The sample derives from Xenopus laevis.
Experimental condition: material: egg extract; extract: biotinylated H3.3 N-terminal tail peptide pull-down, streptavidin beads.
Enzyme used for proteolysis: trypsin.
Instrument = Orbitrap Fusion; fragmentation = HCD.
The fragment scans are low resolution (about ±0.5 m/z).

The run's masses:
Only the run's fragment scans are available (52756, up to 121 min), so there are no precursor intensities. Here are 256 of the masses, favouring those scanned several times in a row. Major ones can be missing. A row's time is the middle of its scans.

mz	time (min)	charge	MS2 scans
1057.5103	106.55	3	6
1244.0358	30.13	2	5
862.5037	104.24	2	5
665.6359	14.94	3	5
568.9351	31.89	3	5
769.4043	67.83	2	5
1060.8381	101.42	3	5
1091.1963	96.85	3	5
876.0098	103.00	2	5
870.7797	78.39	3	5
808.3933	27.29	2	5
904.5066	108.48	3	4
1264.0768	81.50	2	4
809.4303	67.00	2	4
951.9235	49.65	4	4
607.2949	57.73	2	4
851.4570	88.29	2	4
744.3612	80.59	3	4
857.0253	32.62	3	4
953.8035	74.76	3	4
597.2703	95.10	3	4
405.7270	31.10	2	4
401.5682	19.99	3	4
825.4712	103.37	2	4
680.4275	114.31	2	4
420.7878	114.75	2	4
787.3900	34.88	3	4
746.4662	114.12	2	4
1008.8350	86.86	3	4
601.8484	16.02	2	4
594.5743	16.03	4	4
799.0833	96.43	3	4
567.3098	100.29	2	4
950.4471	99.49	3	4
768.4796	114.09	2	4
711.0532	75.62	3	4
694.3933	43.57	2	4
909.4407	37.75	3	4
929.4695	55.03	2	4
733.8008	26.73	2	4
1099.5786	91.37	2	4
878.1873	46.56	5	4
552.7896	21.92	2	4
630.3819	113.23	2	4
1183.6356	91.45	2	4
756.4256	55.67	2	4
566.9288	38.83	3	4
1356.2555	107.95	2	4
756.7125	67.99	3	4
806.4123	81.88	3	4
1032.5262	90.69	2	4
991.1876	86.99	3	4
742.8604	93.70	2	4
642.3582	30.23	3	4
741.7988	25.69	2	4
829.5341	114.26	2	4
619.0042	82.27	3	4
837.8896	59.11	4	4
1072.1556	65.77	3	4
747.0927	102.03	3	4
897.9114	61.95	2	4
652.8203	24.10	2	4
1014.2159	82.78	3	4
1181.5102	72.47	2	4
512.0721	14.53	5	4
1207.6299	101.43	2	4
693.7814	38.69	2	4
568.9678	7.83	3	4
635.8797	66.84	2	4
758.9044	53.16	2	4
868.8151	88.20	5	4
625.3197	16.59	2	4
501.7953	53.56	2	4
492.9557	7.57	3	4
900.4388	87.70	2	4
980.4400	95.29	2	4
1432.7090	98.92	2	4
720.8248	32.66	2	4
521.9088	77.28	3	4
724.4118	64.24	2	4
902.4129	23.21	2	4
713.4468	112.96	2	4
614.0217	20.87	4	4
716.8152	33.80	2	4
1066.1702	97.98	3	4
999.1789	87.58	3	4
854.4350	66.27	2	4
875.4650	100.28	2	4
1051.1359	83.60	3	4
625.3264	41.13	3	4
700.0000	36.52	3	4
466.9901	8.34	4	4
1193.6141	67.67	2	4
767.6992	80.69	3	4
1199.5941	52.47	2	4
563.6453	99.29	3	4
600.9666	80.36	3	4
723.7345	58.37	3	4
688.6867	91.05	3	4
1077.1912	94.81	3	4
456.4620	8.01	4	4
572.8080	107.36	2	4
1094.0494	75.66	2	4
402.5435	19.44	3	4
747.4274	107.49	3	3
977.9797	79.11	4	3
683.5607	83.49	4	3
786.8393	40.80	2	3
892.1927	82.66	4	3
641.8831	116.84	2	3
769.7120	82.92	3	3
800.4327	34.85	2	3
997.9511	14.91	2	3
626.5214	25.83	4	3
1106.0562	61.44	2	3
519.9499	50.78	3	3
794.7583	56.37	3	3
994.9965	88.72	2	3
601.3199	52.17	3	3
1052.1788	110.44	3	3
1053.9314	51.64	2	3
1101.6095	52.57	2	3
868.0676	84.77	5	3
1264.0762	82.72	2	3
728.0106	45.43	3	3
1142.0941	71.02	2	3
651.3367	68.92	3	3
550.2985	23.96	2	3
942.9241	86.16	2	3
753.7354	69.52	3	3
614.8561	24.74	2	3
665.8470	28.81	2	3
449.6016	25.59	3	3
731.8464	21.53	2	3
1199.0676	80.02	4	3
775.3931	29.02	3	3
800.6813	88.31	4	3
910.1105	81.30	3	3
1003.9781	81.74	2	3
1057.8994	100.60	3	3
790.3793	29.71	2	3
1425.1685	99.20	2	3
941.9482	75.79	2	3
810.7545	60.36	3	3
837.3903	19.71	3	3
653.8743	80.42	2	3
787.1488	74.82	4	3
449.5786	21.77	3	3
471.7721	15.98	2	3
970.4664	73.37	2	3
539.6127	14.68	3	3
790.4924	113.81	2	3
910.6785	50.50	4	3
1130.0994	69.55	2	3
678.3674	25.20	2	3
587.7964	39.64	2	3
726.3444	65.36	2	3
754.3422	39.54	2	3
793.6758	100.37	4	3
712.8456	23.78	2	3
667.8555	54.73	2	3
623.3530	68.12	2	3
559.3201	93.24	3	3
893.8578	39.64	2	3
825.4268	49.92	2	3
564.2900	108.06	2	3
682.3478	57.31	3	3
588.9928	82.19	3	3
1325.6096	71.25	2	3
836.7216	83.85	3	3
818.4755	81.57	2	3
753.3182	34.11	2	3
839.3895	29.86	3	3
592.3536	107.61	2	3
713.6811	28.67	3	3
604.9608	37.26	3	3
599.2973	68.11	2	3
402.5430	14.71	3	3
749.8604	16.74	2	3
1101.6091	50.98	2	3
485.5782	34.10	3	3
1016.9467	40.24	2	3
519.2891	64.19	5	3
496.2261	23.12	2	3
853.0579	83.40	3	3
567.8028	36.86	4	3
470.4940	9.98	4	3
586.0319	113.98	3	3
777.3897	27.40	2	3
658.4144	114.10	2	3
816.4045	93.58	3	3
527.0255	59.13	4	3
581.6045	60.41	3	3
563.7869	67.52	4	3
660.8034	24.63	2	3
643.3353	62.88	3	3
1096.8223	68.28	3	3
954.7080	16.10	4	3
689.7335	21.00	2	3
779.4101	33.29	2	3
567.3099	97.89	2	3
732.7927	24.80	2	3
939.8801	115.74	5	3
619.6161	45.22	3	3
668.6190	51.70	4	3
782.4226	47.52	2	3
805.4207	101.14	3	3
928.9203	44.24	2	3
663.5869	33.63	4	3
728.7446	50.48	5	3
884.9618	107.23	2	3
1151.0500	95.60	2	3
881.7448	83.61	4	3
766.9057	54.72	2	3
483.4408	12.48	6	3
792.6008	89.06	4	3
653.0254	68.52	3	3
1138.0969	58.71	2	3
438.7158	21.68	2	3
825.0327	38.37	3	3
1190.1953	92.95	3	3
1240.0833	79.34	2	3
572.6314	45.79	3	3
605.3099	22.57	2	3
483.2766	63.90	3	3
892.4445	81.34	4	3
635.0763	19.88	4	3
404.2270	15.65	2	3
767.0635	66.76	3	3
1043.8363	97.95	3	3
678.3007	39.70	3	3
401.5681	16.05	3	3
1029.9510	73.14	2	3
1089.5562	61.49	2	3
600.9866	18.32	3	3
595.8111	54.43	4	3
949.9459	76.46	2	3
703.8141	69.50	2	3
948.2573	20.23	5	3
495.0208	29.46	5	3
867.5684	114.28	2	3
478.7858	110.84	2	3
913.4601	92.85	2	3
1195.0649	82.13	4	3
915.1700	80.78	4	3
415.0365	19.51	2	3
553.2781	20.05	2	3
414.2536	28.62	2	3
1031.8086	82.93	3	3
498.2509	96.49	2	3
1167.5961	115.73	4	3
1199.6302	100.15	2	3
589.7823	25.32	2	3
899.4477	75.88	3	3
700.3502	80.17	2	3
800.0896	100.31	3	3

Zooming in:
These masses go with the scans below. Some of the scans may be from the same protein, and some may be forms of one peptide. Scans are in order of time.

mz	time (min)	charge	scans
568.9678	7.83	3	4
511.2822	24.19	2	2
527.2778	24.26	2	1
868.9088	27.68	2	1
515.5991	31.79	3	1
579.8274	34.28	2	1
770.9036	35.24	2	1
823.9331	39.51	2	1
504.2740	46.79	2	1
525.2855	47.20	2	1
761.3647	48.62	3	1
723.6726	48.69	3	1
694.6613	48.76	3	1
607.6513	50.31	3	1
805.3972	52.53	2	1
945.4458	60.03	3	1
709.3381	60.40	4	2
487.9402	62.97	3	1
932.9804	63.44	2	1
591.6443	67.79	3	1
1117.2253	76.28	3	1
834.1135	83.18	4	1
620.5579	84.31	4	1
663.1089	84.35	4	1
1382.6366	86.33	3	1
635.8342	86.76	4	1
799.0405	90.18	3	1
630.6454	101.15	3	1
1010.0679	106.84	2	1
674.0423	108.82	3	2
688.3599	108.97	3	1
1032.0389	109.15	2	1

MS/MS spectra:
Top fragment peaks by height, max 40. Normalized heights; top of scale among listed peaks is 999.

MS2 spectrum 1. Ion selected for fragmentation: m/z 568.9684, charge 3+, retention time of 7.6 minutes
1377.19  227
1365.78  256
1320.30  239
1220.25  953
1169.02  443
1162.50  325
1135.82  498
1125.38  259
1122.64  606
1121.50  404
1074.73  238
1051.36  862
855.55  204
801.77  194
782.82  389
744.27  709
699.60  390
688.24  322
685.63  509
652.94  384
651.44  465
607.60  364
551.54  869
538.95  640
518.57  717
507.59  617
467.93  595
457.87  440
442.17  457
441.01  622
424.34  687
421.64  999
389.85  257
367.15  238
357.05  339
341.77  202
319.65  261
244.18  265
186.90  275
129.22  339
Fragment annotation: no ion series assigned
Best hit: unknown

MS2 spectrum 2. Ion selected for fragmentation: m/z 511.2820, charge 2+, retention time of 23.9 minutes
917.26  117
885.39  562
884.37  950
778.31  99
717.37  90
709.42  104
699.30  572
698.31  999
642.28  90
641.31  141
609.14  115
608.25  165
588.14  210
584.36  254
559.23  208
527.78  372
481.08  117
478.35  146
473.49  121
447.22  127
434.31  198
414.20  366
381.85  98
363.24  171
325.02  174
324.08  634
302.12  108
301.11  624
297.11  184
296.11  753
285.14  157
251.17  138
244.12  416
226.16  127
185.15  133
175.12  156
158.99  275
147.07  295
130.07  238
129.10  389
Fragment annotation: 147.07: y1, 244.12: y2, 301.11: y3, 414.20: y4, 584.36: y6, 641.31: y7, 698.31: y8, 884.37: y9, 324.08: b2, 608.25: b6, 778.31: b8, 129.10: y1-H2O, 226.16: y2-H2O, 363.24: b3-H2O, 296.11: a2, 158.99: Imm-W, 699.30: y8+i, 885.39: y9+i
Best hit: HWGGGILGPK
How sure: high
Source protein: 60S ribosomal protein L7a (XELAEV_18041589mg, A0A974C2F2)

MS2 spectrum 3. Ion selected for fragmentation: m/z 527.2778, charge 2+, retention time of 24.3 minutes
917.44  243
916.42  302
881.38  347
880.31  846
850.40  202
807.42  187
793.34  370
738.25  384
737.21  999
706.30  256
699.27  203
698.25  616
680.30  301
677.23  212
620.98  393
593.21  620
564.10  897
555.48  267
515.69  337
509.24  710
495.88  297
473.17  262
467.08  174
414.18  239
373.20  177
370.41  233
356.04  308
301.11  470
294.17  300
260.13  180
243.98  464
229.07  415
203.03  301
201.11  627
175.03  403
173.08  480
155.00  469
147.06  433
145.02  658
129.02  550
Relative to scan 2, the neutral mass is about 31.99 Da heavier. Recurring here: that scan's y1, y2, y3, y4 and y8. Shifted by that mass: scan 2's b2 to 356.04, y9 to 916.42.
Fragment annotation: 147.06: y1, 243.98: y2, 301.11: y3, 414.18: y4, 698.25: y8, 916.42: y9, 356.04: b2, 129.02: y1-H2O, 699.27: y8+i
Best hit: HW[+31.9898]GGGILGPK
How sure: fairly high
Source protein: 60S ribosomal protein L7a (XELAEV_18041589mg, A0A974C2F2)

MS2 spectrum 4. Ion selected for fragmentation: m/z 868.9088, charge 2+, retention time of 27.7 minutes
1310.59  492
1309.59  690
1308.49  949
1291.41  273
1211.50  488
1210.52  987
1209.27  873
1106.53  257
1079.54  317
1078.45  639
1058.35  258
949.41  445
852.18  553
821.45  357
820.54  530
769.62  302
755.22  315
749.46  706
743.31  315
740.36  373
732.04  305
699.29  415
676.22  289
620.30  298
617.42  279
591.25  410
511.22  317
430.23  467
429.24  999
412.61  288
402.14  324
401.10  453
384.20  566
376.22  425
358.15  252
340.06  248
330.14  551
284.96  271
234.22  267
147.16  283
Fragment annotation: 147.16: y1, 234.22: y2, 376.22: y4, 591.25: y6, 749.46: y8, 820.54: y9, 949.41: y10, 1078.45: y11, 1308.49: y13, 330.14: b4, 429.24: b5, 358.15: y4-H2O, 511.22: b6-NH3, 1058.35: b11-NH3, 821.45: y9+i, 1079.54: y11+i, 1309.59: y13+i
Best hit: ASGNVVMEEASASQAASK
How sure: high
Source protein: a variant or close relative of ATP-binding cassette sub-family F member 3 (LOC398565, Q7ZX02)

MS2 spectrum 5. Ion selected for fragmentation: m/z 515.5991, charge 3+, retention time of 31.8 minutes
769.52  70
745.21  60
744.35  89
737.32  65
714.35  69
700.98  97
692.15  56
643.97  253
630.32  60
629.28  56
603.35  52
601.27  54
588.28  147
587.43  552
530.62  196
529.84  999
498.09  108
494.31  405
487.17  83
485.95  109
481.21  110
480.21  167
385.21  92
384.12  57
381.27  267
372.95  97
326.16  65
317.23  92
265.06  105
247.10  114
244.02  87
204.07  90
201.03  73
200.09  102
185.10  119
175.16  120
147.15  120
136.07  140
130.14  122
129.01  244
Fragment annotation: 175.16: y1, 381.27: y6^2, 494.31: y8^2, 529.84: y9^2, 587.43: y10^2, 643.97: y11^2, 700.98: y12^2, 601.27: b11^2, 744.35: y13^2 or y6-NH3, 136.07: Imm-Y
Best hit: GSNLDAPEPYRLGR
How sure: high
Source protein: DNA (cytosine-5)-methyltransferase (dnmt1, Q6GQH0)

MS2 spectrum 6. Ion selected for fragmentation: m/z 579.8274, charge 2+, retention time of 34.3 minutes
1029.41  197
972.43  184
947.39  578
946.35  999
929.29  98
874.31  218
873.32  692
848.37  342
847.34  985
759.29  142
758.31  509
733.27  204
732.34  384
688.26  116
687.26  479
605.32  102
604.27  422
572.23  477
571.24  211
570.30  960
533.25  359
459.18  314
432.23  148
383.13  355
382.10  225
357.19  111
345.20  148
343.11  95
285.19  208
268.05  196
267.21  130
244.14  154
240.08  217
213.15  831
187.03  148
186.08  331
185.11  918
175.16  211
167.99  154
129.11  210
Fragment annotation: 175.16: y1, 432.23: y4, 533.25: y5, 267.21: y5^2, 604.27: y6, 732.34: y7, 847.34: y8, 946.35: y9, 213.15: b2, 244.14: y2-H2O, 357.19: y3-H2O, 185.11: a2, 605.32: y6+i, 733.27: y7+i, 848.37: y8+i, 947.39: y9+i
Best hit: VLVDQATGLSR
How sure: high
Source protein: ELAV-like protein 1-B (elavl1-b, Q5U259) (or a close relative)

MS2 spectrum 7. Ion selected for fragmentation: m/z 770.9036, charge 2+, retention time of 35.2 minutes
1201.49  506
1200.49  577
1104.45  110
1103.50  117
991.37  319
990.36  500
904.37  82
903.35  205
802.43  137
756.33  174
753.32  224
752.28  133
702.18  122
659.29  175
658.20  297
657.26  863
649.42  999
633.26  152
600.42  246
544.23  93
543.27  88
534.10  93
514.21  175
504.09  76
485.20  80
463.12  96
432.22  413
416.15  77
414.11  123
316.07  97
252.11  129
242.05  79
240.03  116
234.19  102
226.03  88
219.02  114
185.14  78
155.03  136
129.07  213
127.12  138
Fragment annotation: 416.15: y3, 544.23: y4, 802.43: y6, 903.35: y7, 990.36: y8, 1103.50: y9, 1200.49: y10, 649.42: y11^2, 543.27: y9-H2O^2, 226.03: b3-H2O, 904.37: y7+i, 991.37: y8+i, 1201.49: y10+i
Best hit: VSGPPLSTEEQLQR
How sure: high
Source protein: Baculoviral IAP repeat-containing protein 7-B (birc7-b, A9ULZ2)

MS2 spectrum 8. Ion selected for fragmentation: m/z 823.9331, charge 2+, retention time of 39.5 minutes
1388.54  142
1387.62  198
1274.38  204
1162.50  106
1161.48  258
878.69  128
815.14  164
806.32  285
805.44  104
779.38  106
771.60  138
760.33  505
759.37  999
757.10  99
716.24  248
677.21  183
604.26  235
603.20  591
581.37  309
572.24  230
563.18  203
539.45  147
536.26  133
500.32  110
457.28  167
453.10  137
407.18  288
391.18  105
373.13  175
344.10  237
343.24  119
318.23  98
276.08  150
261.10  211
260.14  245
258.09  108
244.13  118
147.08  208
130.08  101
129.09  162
Fragment annotation: no ion series assigned
Best hit: no reliable match

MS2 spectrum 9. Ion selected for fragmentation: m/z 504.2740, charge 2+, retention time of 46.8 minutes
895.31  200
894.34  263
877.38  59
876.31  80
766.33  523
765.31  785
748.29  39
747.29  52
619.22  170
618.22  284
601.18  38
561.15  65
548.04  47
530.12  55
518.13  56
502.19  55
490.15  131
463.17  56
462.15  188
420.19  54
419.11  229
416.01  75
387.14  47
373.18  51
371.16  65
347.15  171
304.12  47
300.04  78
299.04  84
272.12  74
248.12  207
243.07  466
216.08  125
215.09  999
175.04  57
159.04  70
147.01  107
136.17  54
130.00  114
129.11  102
Fragment annotation: 147.01: y1, 248.12: y2, 347.15: y3, 462.15: y4, 561.15: y5, 618.22: y6, 765.31: y7, 894.34: y8, 243.07: b2, 130.00: y1-NH3, 272.12: y5-H2O^2, 601.18: y6-NH3, 747.29: y7-H2O, 876.31: y8-H2O, 215.09: a2, 419.11: a4, 518.13: a5, 463.17: y4+i
Best hit: IEFGVDVTK
How sure: high
Source protein: Phosphoribosylaminoimidazole carboxylase (XELAEV_18005305mg, A0A974DX35)

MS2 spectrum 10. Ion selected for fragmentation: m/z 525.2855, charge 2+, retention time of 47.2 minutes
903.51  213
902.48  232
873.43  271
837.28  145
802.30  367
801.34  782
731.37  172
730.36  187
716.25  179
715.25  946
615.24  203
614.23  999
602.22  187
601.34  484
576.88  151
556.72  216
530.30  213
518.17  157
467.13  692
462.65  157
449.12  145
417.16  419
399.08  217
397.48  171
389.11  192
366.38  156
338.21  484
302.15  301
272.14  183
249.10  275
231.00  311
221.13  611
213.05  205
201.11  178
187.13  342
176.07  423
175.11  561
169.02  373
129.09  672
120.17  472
Fragment annotation: 175.11: y1, 417.16: y3, 530.30: y4, 601.34: y5, 730.36: y6, 801.34: y7, 902.48: y8, 249.10: b2, 449.12: b4, 231.00: b2-H2O, 302.15: b3-H2O, 221.13: a2, 602.22: y5+i, 802.30: y7+i
Best hit: FTAEAILER
How sure: high
Source protein: Exopolyphosphatase PRUNE1 (LOC108700381, A0A8J1LMM3)

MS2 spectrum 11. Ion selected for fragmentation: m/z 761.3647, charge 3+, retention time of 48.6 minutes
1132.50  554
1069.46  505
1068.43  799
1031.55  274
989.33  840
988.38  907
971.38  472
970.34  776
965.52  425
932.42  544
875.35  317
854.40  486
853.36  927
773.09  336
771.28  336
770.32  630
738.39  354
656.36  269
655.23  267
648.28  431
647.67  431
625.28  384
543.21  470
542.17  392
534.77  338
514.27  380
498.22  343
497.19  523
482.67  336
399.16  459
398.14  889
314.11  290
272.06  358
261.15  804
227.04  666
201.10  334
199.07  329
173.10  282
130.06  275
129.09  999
Fragment annotation: 261.15: y3, 398.14: y4, 497.19: y5, 625.28: y6, 738.39: y7, 853.36: y8, 534.77: y10^2, 648.28: y12^2, 201.10: b2, 542.17: b5, 655.23: b6, 770.32: b7, 988.38: b9, 543.21: b10^2, 773.09: b14^2, 970.34: b9-H2O, 173.10: a2, 1068.43: y10 or b20^2, 771.28: b7+i, 854.40: y8+i, 971.38: b9-H2O+i
Best hit: ISFGHIDMSPESQDLQVHGGK
How sure: high
Source protein: MGC82602 protein (MGC82602, Q6GPU5)

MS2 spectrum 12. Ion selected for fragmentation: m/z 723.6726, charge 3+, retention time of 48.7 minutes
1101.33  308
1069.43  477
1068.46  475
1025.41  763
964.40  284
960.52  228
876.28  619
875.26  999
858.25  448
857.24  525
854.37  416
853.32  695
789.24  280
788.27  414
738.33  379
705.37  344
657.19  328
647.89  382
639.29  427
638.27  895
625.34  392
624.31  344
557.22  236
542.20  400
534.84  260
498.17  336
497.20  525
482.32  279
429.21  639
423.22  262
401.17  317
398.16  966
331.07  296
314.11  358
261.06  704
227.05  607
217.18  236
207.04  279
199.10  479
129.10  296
Against scan 11, this peptide measures about 113.08 Da lighter. Shared peaks include that scan's y3, y4, y5, y6, y7, y8, y10^2 and y12^2. Moved by the same mass: that scan's b6 to 542.20 (b5 here), b7 to 657.19 (b6 here), b9 to 875.26 (b8 here).
Fragment annotation: 261.06: y3, 398.16: y4, 497.20: y5, 625.34: y6, 738.33: y7, 853.32: y8, 1068.46: y10, 534.84: y10^2, 647.89: y12^2, 542.20: b5, 657.19: b6, 788.27: b7, 875.26: b8, 1101.33: b10, 129.10: y1-H2O, 964.40: y9-NH3, 482.32: y9-H2O^2, 857.24: b8-H2O, 207.04: a2, 854.37: y8+i, 876.28: b8+i
Best hit: SFGHIDMSPESQDLQVHGGK
How sure: high
Source protein: MGC82602 protein (MGC82602, Q6GPU5)

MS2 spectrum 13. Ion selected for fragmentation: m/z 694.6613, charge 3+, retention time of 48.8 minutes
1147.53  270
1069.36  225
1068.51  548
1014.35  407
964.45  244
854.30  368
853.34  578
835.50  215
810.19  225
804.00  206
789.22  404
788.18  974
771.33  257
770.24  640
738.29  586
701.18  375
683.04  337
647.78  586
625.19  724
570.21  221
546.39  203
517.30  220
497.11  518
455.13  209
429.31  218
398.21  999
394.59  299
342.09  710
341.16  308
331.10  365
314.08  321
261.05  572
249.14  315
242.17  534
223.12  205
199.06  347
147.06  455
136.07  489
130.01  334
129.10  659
Relative to scan 12, this peptide measures about 87.03 Da lighter. Recurring here: that scan's y3, y4, y5, y6, y7, y8, y10 and y12^2. Shifted by that mass: scan 12's b5 to 455.13 (b4 here), b6 to 570.21 (b5 here), b7 to 701.18 (b6 here), b8 to 788.18 (b7 here), b10 to 1014.35 (b9 here).
Fragment annotation: 147.06: y1, 261.05: y3, 398.21: y4, 497.11: y5, 249.14: y5^2, 625.19: y6, 738.29: y7, 853.34: y8, 1068.51: y10, 647.78: y12^2, 342.09: b3, 455.13: b4, 570.21: b5, 701.18: b6, 788.18: b7, 394.59: b7^2, 1014.35: b9, 964.45: y9-NH3, 770.24: b7-H2O, 314.08: a3, 771.33: b7-H2O+i, 789.22: b7+i, 854.30: y8+i, 1069.36: y10+i
Best hit: FGHIDMSPESQDLQVHGGK
How sure: high
Source protein: MGC82602 protein (MGC82602, Q6GPU5)

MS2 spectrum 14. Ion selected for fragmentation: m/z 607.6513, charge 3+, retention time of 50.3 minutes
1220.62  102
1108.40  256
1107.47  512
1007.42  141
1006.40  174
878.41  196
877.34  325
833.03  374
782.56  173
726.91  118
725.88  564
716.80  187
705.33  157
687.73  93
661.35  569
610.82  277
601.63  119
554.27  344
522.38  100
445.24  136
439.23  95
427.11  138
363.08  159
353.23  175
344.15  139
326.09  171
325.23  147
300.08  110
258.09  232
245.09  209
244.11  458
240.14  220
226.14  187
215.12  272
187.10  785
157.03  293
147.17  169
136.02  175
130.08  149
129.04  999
Fragment annotation: 147.17: y1, 244.11: y2, 705.33: y6, 877.34: y8, 439.23: y8^2, 1006.40: y9, 1107.47: y10, 554.27: y10^2, 1220.62: y11, 610.82: y11^2, 661.35: y12^2, 725.88: y13^2, 782.56: y14^2, 833.03: y15^2, 157.03: b2, 258.09: b3, 226.14: y2-H2O, 716.80: y13-H2O^2, 240.14: b3-H2O, 129.04: a2 or y1-H2O, 353.23: y6^2 or b4-H2O, 878.41: y8+i, 1007.42: y9+i, 1108.40: y10+i
Best hit: GVTLETITEGDGRTFPK
How sure: high
Source protein: peptidylprolyl isomerase (fkbp1a.S, Q6AZF2)

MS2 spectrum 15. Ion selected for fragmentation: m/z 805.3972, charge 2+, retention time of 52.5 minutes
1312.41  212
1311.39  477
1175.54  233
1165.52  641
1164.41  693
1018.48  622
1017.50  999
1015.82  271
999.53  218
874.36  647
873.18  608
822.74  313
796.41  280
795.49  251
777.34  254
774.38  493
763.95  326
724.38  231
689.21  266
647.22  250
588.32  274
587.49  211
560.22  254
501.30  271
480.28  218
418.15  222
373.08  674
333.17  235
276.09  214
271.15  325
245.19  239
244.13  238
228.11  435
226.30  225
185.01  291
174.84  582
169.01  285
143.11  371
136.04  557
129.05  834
Fragment annotation: 276.09: y2, 373.08: y3, 501.30: y4, 588.32: y5, 689.21: y6, 873.18: y8, 1017.50: y10, 1164.41: y11, 1311.39: y12, 777.34: y15^2, 228.11: b3, 129.05: y1-H2O, 647.22: y12-H2O^2, 143.11: a2, 271.15: a4, 418.15: a5, 796.41: p-H2O^2, 1018.48: y10+i, 1165.52: y11+i, 1312.41: y12+i
Best hit: GIGAFFGSPSTSQPEK
How sure: high
Source protein: PCNA-associated factor (pclaf.L, A0A1L8H048)

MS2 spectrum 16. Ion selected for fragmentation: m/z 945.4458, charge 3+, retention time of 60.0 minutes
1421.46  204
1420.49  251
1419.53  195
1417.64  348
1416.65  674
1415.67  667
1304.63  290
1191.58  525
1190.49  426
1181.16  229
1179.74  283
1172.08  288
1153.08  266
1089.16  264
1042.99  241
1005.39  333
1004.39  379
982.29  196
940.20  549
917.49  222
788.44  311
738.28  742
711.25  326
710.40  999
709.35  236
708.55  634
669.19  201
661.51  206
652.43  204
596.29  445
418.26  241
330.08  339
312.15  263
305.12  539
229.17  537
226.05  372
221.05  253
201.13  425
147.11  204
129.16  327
Fragment annotation: 147.11: y1, 305.12: y3, 418.26: y4, 788.44: y7, 917.49: y8, 1004.39: y9, 1190.49: y10, 1415.67: y12, 708.55: y12^2, 1179.74: y20^2, 229.17: b2, 330.08: b3, 982.29: b8, 1304.63: b11, 1419.53: b12, 710.40: b12^2, 312.15: b3-H2O, 201.13: a2, 596.29: a5 or y10^2, 1416.65: y12+i
Best hit: VETFFKDDANHDPQWSEEQLISAK
How sure: high
Source protein: Phosphoribosylaminoimidazole carboxylase (XELAEV_18005305mg, A0A974DX35)

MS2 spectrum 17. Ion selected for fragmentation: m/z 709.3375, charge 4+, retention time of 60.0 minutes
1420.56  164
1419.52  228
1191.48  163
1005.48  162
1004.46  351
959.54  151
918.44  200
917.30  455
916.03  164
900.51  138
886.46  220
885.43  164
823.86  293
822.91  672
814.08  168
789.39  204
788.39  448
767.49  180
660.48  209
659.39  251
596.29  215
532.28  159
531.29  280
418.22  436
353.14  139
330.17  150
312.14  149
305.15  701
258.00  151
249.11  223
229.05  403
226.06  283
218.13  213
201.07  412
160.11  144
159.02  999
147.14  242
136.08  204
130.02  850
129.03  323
Same neutral mass as scan 16, at another charge and at about the same time. Shared peaks include that scan's b2, b12, y1, y3, y4, y7, y8 and y9.
Fragment annotation: 147.14: y1, 218.13: y2, 305.15: y3, 418.22: y4, 531.29: y5, 659.39: y6, 788.39: y7, 917.30: y8, 1004.46: y9, 229.05: b2, 1419.52: b12, 822.91: b14^2, 916.03: b15^2, 959.54: b16^2, 129.03: y1-H2O, 130.02: y1-NH3, 900.51: y8-NH3, 312.14: b3-H2O, 814.08: b14-H2O^2, 201.07: a2, 330.17: b3 or y6^2, 596.29: a5 or y10^2, 159.02: Imm-W, 789.39: y7+i, 918.44: y8+i, 1005.48: y9+i, 1420.56: b12+i
Best hit: VETFFKDDANHDPQWSEEQLISAK
How sure: high
Source protein: Phosphoribosylaminoimidazole carboxylase (XELAEV_18005305mg, A0A974DX35)

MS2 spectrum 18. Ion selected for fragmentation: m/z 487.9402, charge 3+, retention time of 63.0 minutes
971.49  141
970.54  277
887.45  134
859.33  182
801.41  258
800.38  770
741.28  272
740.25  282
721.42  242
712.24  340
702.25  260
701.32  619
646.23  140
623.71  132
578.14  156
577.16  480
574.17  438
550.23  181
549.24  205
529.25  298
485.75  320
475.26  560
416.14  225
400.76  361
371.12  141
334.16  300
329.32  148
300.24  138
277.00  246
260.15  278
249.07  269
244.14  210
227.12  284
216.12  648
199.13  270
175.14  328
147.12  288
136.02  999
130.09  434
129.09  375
Fragment annotation: 175.14: y1, 416.14: y3, 529.25: y4, 701.32: y6, 800.38: y7, 400.76: y7^2, 970.54: y9, 485.75: y9^2, 623.71: y11^2, 216.12: b2, 549.24: b5, 199.13: b2-NH3, 702.25: y6+i, 801.41: y7+i, 971.49: y9+i
Best hit: SQFEGIVGDLIKR
How sure: high
Source protein: Stress-70 protein, mitochondrial (hspa9.L, Q7ZX77)

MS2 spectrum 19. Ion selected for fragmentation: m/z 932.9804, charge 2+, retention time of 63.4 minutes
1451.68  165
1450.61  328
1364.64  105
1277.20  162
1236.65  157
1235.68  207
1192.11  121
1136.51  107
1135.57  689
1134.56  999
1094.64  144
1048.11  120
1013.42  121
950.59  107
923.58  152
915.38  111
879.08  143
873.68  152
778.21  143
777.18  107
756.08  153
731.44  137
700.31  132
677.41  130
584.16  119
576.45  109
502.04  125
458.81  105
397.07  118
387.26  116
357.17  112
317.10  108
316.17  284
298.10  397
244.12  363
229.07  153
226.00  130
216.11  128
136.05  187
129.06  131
Fragment annotation: 244.12: y2, 357.17: y3, 700.31: y6, 950.59: y8, 1134.56: y10, 1235.68: y11, 1450.61: y13, 229.07: b2, 316.17: b3, 502.04: b5, 731.44: b7, 915.38: b9, 129.06: y1-H2O, 226.00: y2-H2O, 298.10: b3-H2O, 397.07: b4-H2O, 387.26: a4, 136.05: Imm-Y, 1135.57: y10+i, 1236.65: y11+i, 1451.68: y13+i
Best hit: LDSVSQTPSSYIETLPK
How sure: high
Source protein: Nucleosome assembly protein 1-like 4 isoform X1 (nap1l4.S, A0A8J0V1H0)

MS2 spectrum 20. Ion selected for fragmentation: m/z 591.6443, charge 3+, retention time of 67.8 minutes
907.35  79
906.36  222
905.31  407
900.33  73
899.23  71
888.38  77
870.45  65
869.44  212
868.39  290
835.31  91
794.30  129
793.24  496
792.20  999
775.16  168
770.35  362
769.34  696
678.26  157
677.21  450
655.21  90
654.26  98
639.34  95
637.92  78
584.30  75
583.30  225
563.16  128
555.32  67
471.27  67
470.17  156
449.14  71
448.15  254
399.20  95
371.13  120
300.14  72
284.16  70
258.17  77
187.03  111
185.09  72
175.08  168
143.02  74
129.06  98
Fragment annotation: 175.08: y1, 448.15: y3, 563.16: y4, 677.21: y5, 792.20: y6, 905.31: y7, 258.17: b2, 371.13: b3, 470.17: b4, 583.30: b5, 769.34: b7, 868.39: b8, 775.16: y6-NH3, 888.38: y7-NH3, 555.32: a5, 654.26: b6 or b12-H2O^2, 449.14: y3+i, 471.27: b4+i, 584.30: b5+i, 678.26: y5+i, 770.35: b7+i, 793.24: y6+i, 906.36: y7+i
Best hit: KEIVLADVIDNDSWR
How sure: high
Source protein: Phosphoribosylaminoimidazole carboxylase (XELAEV_18005305mg, A0A974DX35)

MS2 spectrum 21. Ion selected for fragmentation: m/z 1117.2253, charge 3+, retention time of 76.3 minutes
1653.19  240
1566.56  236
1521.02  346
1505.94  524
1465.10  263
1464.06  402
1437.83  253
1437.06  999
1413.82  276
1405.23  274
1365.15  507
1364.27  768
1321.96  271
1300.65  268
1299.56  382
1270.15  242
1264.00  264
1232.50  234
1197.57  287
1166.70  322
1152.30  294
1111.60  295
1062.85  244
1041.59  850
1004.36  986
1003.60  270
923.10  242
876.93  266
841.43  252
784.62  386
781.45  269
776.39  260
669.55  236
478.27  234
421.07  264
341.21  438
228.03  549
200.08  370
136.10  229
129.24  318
Fragment annotation: 1152.30: y9, 1299.56: y10, 1264.00: y21^2, 1364.27: y23^2, 1437.06: y25^2, 1041.59: y27^3, 228.03: b2, 341.21: b3, 478.27: b4, 784.62: b15^2, 876.93: b17^2, 1521.02: b27^2, 421.07: y3-H2O, 200.08: a2, 136.10: Imm-Y, 1300.65: y10+i
Best hit: NIIHGSDSVDSANKEIALWFKDEELVEYK
How sure: fairly high
Source protein: Nucleoside diphosphate kinase A2 (P70011)

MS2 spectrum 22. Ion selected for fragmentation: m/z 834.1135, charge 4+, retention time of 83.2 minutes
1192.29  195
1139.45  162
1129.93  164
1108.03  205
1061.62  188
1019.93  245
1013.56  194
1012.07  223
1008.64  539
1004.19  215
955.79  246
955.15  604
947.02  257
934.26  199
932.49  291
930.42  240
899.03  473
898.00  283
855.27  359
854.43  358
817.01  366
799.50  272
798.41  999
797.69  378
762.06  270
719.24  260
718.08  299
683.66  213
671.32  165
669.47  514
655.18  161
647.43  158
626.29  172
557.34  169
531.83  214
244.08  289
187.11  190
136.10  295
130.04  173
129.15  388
Fragment annotation: 1061.62: y8, 669.47: y10^2, 854.43: y14^2, 898.00: y15^2, 955.15: y16^2, 1019.93: y17^2, 1192.29: y20^2, 187.11: b2, 244.08: b3, 930.42: y7-H2O, 557.34: b6-H2O
Best hit: VSGDSEEMDEDTENSLAADFELGHFFRER selected as M+1
How sure: fairly high
Source protein: Nucleosome assembly protein 1-like 4 isoform X1 (nap1l4.S, A0A8J0V1H0)

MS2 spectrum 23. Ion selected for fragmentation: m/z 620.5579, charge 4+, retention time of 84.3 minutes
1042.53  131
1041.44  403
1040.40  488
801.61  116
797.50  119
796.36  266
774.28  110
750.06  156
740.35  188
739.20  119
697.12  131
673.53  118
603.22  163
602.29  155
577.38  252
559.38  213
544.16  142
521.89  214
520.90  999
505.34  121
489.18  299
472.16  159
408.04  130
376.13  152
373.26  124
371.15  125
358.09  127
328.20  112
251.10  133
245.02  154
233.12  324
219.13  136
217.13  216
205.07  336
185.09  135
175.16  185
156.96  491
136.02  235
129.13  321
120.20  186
Fragment annotation: 175.16: y1, 376.13: y3, 489.18: y4, 602.29: y5, 796.36: y7, 1040.40: y9, 520.90: y9^2, 577.38: y10^2, 774.28: y13^2, 559.38: y14^3, 673.53: y17^3, 233.12: b2, 156.96: y1-H2O, 358.09: y3-H2O, 205.07: a2, 245.02: y2-NH3 or y4^2, 797.50: y7+i, 1041.44: y9+i
Best hit: TMTQKDVEDMFLPFGHIINSR
How sure: high
Source protein: ELAV-like protein 1-B (elavl1-b, Q5U259) (or a close relative)

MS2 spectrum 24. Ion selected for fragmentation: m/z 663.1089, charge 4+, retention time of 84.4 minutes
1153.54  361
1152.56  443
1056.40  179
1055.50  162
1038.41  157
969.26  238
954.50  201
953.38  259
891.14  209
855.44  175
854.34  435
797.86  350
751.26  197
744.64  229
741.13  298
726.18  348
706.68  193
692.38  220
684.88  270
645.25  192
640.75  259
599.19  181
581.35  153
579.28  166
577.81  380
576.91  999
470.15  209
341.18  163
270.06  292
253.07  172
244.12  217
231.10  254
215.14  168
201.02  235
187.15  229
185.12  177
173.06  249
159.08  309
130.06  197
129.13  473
Fragment annotation: 185.12: y3^2, 1055.50: y9, 1152.56: y10, 576.91: y10^2, 640.75: y11^2, 1056.40: b10, 854.34: y7-NH3, 270.06: b2-H2O, 797.86: b15^2 or y14^2, 1038.41: y9-NH3 or b10-H2O, 159.08: Imm-W, 855.44: y7-NH3+i, 1153.54: y10+i
Best hit: WTLPSGVESVLLSKPPSNIFQGHR
How sure: fairly high
Source protein: von Willebrand factor A domain-containing protein 5A (XELAEV_18011171mg, A0A974DWS4)

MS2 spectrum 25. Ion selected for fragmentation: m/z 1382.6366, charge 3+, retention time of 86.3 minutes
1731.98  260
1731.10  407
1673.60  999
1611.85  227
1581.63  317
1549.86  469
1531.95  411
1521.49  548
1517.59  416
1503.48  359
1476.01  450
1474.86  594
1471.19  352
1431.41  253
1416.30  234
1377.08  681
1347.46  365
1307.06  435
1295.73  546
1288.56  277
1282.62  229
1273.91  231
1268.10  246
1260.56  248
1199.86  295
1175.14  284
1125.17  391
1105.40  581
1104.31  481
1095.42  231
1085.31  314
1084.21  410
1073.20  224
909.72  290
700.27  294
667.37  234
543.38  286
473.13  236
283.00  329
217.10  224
Fragment annotation: 1105.40: y9, 1282.62: y21^2, 1474.86: y25^2, 1531.95: y26^2, 1581.63: y27^2, 1673.60: y29^2, 1731.10: y30^2, 1288.56: y34^3, 283.00: b4, 1084.21: b12, 1521.49: b29^2, 667.37: b8-H2O, 1175.14: b24-H2O^2, 1268.10: b25-H2O^2, 1125.17: y18^2 or b23-NH3^2, 1273.91: y21-NH3^2 or y21-H2O^2, 1085.31: b12+i
Best hit: GPGATDSVDGQVLGQLSGEEPDRTWEPVYPEMSEEQ[+0.9840]VR
How sure: medium
Source protein: Baculoviral IAP repeat-containing protein 7-B (birc7-b, A9ULZ2), if the peptide is right

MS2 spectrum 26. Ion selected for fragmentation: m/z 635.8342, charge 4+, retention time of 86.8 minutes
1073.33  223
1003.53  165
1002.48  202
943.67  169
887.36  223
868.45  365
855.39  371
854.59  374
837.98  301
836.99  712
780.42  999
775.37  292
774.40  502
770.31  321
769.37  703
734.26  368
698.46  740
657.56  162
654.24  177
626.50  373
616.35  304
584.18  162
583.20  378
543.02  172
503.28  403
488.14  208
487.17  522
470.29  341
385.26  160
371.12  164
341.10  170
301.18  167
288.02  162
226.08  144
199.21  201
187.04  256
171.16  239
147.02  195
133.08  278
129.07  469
Compared with scan 20, the neutral mass is about 767.40 Da heavier. Shared peaks include scan 20's b3, b4, b5, b7 and b8.
Fragment annotation: 147.02: y1, 487.17: y5, 780.42: y13^2, 836.99: y14^2, 943.67: y16^2, 371.12: b3, 470.29: b4, 583.20: b5, 769.37: b7, 385.26: b7^2, 868.45: b8, 129.07: y1-H2O, 301.18: y3-H2O, 654.24: b12-H2O^2 or b6, 488.14: y5+i, 584.18: b5+i, 770.31: b7+i
Best hit: KEIVLADVIDNDSWRLWPAGDK
How sure: fairly high
Source protein: Phosphoribosylaminoimidazole carboxylase (XELAEV_18005305mg, A0A974DX35)

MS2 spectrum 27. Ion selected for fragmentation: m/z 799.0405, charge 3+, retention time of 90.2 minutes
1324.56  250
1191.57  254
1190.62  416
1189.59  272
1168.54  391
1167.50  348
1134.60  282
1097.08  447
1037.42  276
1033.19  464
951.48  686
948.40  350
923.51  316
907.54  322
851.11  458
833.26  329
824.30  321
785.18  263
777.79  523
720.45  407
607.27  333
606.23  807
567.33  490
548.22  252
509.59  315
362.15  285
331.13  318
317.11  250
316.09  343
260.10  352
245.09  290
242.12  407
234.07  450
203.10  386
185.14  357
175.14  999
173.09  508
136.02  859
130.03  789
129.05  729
Fragment annotation: 234.07: y2, 362.15: y3, 606.23: y5, 833.26: y7, 948.40: y8, 1324.56: y11, 851.11: y14^2, 951.48: y16^2, 1033.19: y17^2, 1097.08: y19^2, 203.10: b2, 260.10: b3, 331.13: b4, 129.05: y1-H2O, 175.14: a2, 720.45: y6 or y12^2, 785.18: y13-H2O^2 or y13-NH3^2, 136.02: Imm-Y, 607.27: y5+i
Best hit: TTGAYSIDFDNFDDINPFKSK
How sure: high
Source protein: Transforming acidic coiled-coil-containing protein 3 (tacc3, Q9PTG8)

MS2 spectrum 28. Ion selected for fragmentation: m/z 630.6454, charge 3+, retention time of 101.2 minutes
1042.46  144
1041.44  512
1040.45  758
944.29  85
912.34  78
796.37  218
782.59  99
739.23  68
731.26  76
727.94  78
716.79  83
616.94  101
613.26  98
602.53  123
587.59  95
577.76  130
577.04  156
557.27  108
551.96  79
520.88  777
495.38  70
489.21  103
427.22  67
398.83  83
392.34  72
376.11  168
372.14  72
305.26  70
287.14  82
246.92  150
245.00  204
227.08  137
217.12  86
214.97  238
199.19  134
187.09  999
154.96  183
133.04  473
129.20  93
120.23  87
Against scan 23, this peptide measures about 589.29 Da lighter. Shared peaks include scan 23's y3, y4, y7, y9, y9^2 and y10^2.
Fragment annotation: 376.11: y3, 489.21: y4, 739.23: y6, 796.37: y7, 398.83: y7^2, 1040.45: y9, 520.88: y9^2, 577.76: y10^2, 716.79: y12^2, 214.97: b2, 187.09: a2, 245.00: y2-NH3 or y4^2, 1041.44: y9+i
Best hit: DVEDMFLPFGHIINSR
How sure: high
Source protein: ELAV-like protein 1-B (elavl1-b, Q5U259) (or a close relative)

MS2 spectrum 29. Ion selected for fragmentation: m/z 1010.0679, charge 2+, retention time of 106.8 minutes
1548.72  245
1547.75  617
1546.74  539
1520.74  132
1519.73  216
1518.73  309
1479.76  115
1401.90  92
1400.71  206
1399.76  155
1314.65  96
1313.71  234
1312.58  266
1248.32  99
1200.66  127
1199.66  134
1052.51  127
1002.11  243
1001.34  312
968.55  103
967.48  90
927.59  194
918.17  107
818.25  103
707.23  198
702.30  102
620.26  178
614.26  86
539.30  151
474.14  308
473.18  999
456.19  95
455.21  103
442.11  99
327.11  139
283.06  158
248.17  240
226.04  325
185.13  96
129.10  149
Fragment annotation: 248.17: y2, 473.18: y4, 620.26: y5, 707.23: y6, 967.48: y8, 918.17: y16^2, 185.13: b2, 442.11: b5, 1052.51: b10, 1199.66: b11, 1312.58: b12, 1399.76: b13, 1546.74: b14, 129.10: y1-H2O, 455.21: y4-H2O, 1518.73: a14, 1001.34: p-H2O^2, 474.14: y4+i, 1200.66: b11+i, 1313.71: b12+i, 1547.75: b14+i
Best hit: ALGAEVLERLFLSFPQTK
How sure: fairly high
Source protein: MGC82602 protein (MGC82602, Q6GPU5)

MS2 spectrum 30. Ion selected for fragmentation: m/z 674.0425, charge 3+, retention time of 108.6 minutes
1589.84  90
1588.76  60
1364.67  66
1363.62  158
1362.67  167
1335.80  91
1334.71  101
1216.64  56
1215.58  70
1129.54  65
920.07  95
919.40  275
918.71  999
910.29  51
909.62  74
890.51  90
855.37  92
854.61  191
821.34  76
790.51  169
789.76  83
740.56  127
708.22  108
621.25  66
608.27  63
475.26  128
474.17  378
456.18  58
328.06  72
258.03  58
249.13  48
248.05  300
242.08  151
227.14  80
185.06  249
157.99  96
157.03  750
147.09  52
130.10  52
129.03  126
Fragment annotation: 147.09: y1, 248.05: y2, 474.17: y4, 621.25: y5, 708.22: y6, 821.34: y7, 740.56: y12^2, 789.76: y13^2, 854.61: y14^2, 918.71: y16^2, 185.06: b2, 242.08: b3, 129.03: y1-H2O, 909.62: y16-H2O^2, 157.03: a2, 475.26: y4+i
Best hit: ALGAEVLERLFLSFPQ[+0.9840]TK
How sure: high
Source protein: MGC82602 protein (MGC82602, Q6GPU5)

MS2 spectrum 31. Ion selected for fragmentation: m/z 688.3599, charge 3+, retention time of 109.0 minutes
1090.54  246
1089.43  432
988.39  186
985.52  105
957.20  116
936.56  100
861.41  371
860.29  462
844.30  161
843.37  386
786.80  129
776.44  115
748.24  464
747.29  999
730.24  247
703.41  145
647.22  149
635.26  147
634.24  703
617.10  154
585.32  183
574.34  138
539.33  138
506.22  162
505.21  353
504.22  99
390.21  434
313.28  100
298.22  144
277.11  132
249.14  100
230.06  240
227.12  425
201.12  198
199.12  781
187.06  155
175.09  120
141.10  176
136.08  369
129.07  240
Fragment annotation: 175.09: y1, 390.21: y3, 505.21: y4, 634.24: y5, 747.29: y6, 860.29: y7, 988.39: y8, 1089.43: y9, 227.12: b2, 298.22: b3, 574.34: b5, 703.41: b6, 617.10: y5-NH3, 730.24: y6-NH3, 199.12: a2, 843.37: b8-H2O or y7-NH3, 506.22: y4+i, 635.26: y5+i, 748.24: y6+i, 1090.54: y9+i
Best hit: IIAEFEGTITQILEDSQR
How sure: high
Source protein: Transforming acidic coiled-coil-containing protein 3 (tacc3, Q9PTG8)

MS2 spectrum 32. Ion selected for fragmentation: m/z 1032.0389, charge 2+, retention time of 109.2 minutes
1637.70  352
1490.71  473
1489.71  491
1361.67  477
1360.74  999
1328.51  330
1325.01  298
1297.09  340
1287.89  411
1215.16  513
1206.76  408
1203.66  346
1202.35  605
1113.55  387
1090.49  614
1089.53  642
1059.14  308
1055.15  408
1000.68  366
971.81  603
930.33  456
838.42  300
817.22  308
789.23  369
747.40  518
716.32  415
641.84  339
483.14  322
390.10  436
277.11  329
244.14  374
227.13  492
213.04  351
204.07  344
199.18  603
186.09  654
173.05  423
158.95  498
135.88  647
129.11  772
Same neutral mass as scan 31, at another charge and at about the same time. The peaks in common include that scan's b2, y3, y6 and y9.
Fragment annotation: 390.10: y3, 747.40: y6, 1089.53: y9, 1202.35: y10, 1360.74: y12, 1489.71: y13, 227.13: b2, 1203.66: b11, 199.18: a2, 1361.67: y12+i, 1490.71: y13+i
Best hit: IIAEFEGTITQILEDSQR
How sure: fairly high
Source protein: Transforming acidic coiled-coil-containing protein 3 (tacc3, Q9PTG8)

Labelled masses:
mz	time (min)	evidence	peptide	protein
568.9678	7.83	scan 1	unassigned	-
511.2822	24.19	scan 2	HWGGGILGPK	60S ribosomal protein L7a (A0A974C2F2)
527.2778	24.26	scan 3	HW[+31.9898]GGGILGPK	60S ribosomal protein L7a (A0A974C2F2)
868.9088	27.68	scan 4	ASGNVVMEEASASQAASK	a variant or close relative of ATP-binding cassette sub-family F member 3 (Q7ZX02)
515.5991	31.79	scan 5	GSNLDAPEPYRLGR	dnmt1
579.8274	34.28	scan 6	VLVDQATGLSR	elavl1-b (or a close relative)
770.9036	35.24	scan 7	VSGPPLSTEEQLQR	birc7-b
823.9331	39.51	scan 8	unassigned	-
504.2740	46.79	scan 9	IEFGVDVTK	Phosphoribosylaminoimidazole carboxylase (A0A974DX35)
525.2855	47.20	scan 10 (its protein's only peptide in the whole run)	FTAEAILER	Exopolyphosphatase PRUNE1 (A0A8J1LMM3) (rests on one peptide)
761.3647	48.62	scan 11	ISFGHIDMSPESQDLQVHGGK	MGC82602 protein (Q6GPU5)
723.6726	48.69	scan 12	SFGHIDMSPESQDLQVHGGK	MGC82602 protein (Q6GPU5)
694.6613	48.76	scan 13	FGHIDMSPESQDLQVHGGK	MGC82602 protein (Q6GPU5)
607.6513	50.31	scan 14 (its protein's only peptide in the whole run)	GVTLETITEGDGRTFPK	fkbp1a.S (rests on one peptide)
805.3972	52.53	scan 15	GIGAFFGSPSTSQPEK	pclaf.L
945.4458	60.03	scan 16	VETFFKDDANHDPQWSEEQLISAK	Phosphoribosylaminoimidazole carboxylase (A0A974DX35)
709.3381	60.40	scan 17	VETFFKDDANHDPQWSEEQLISAK	Phosphoribosylaminoimidazole carboxylase (A0A974DX35)
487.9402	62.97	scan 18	SQFEGIVGDLIKR	hspa9.L
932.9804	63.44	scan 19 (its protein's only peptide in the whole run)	LDSVSQTPSSYIETLPK	nap1l4.S (rests on one peptide)
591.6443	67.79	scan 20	KEIVLADVIDNDSWR	Phosphoribosylaminoimidazole carboxylase (A0A974DX35)
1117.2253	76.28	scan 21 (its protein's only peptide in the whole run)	NIIHGSDSVDSANKEIALWFKDEELVEYK	Nucleoside diphosphate kinase A2 (P70011) (rests on one peptide)
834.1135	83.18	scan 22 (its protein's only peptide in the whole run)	VSGDSEEMDEDTENSLAADFELGHFFRER selected as M+1	nap1l4.S (rests on one peptide)
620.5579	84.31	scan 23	TMTQKDVEDMFLPFGHIINSR	elavl1-b (or a close relative)
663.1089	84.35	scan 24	WTLPSGVESVLLSKPPSNIFQGHR	von Willebrand factor A domain-containing protein 5A (A0A974DWS4)
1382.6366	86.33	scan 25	GPGATDSVDGQVLGQLSGEEPDRTWEPVYPEMSEEQ[+0.9840]VR (uncertain)	birc7-b, if the peptide is right
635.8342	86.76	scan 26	KEIVLADVIDNDSWRLWPAGDK	Phosphoribosylaminoimidazole carboxylase (A0A974DX35)
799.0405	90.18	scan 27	TTGAYSIDFDNFDDINPFKSK	tacc3
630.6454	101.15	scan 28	DVEDMFLPFGHIINSR	elavl1-b (or a close relative)
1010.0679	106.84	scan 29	ALGAEVLERLFLSFPQTK	MGC82602 protein (Q6GPU5)
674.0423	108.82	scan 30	ALGAEVLERLFLSFPQ[+0.9840]TK	MGC82602 protein (Q6GPU5)
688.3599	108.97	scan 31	IIAEFEGTITQILEDSQR	tacc3
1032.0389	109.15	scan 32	IIAEFEGTITQILEDSQR	tacc3

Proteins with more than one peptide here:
- Scans 6, 23 and 28: 3 peptides of ELAV-like protein 1-B (elavl1-b, Q5U259). These scans cover residues 116-147 of its 326 residues. Each could also come from a close relative.
- Scans 9, 16, 17, 20 and 26: 4 peptides of Phosphoribosylaminoimidazole carboxylase (XELAEV_18005305mg, A0A974DX35). These scans cover residues 684-707 and 750-780 of its 983 residues.
- Scans 11, 12, 13, 29 and 30: 4 peptides of MGC82602 protein (MGC82602, Q6GPU5). These scans cover residues 24-62 of its 142 residues.
- Scans 19 and 22: 2 peptides of Nucleosome assembly protein 1-like 4 isoform X1 (nap1l4.S, A0A8J0V1H0). These scans cover residues 32-48 and 283-311 of its 371 residues.
- Scans 27, 31 and 32: 2 peptides of Transforming acidic coiled-coil-containing protein 3 (tacc3, Q9PTG8). These scans cover residues 126-146 and 768-785 of its 931 residues.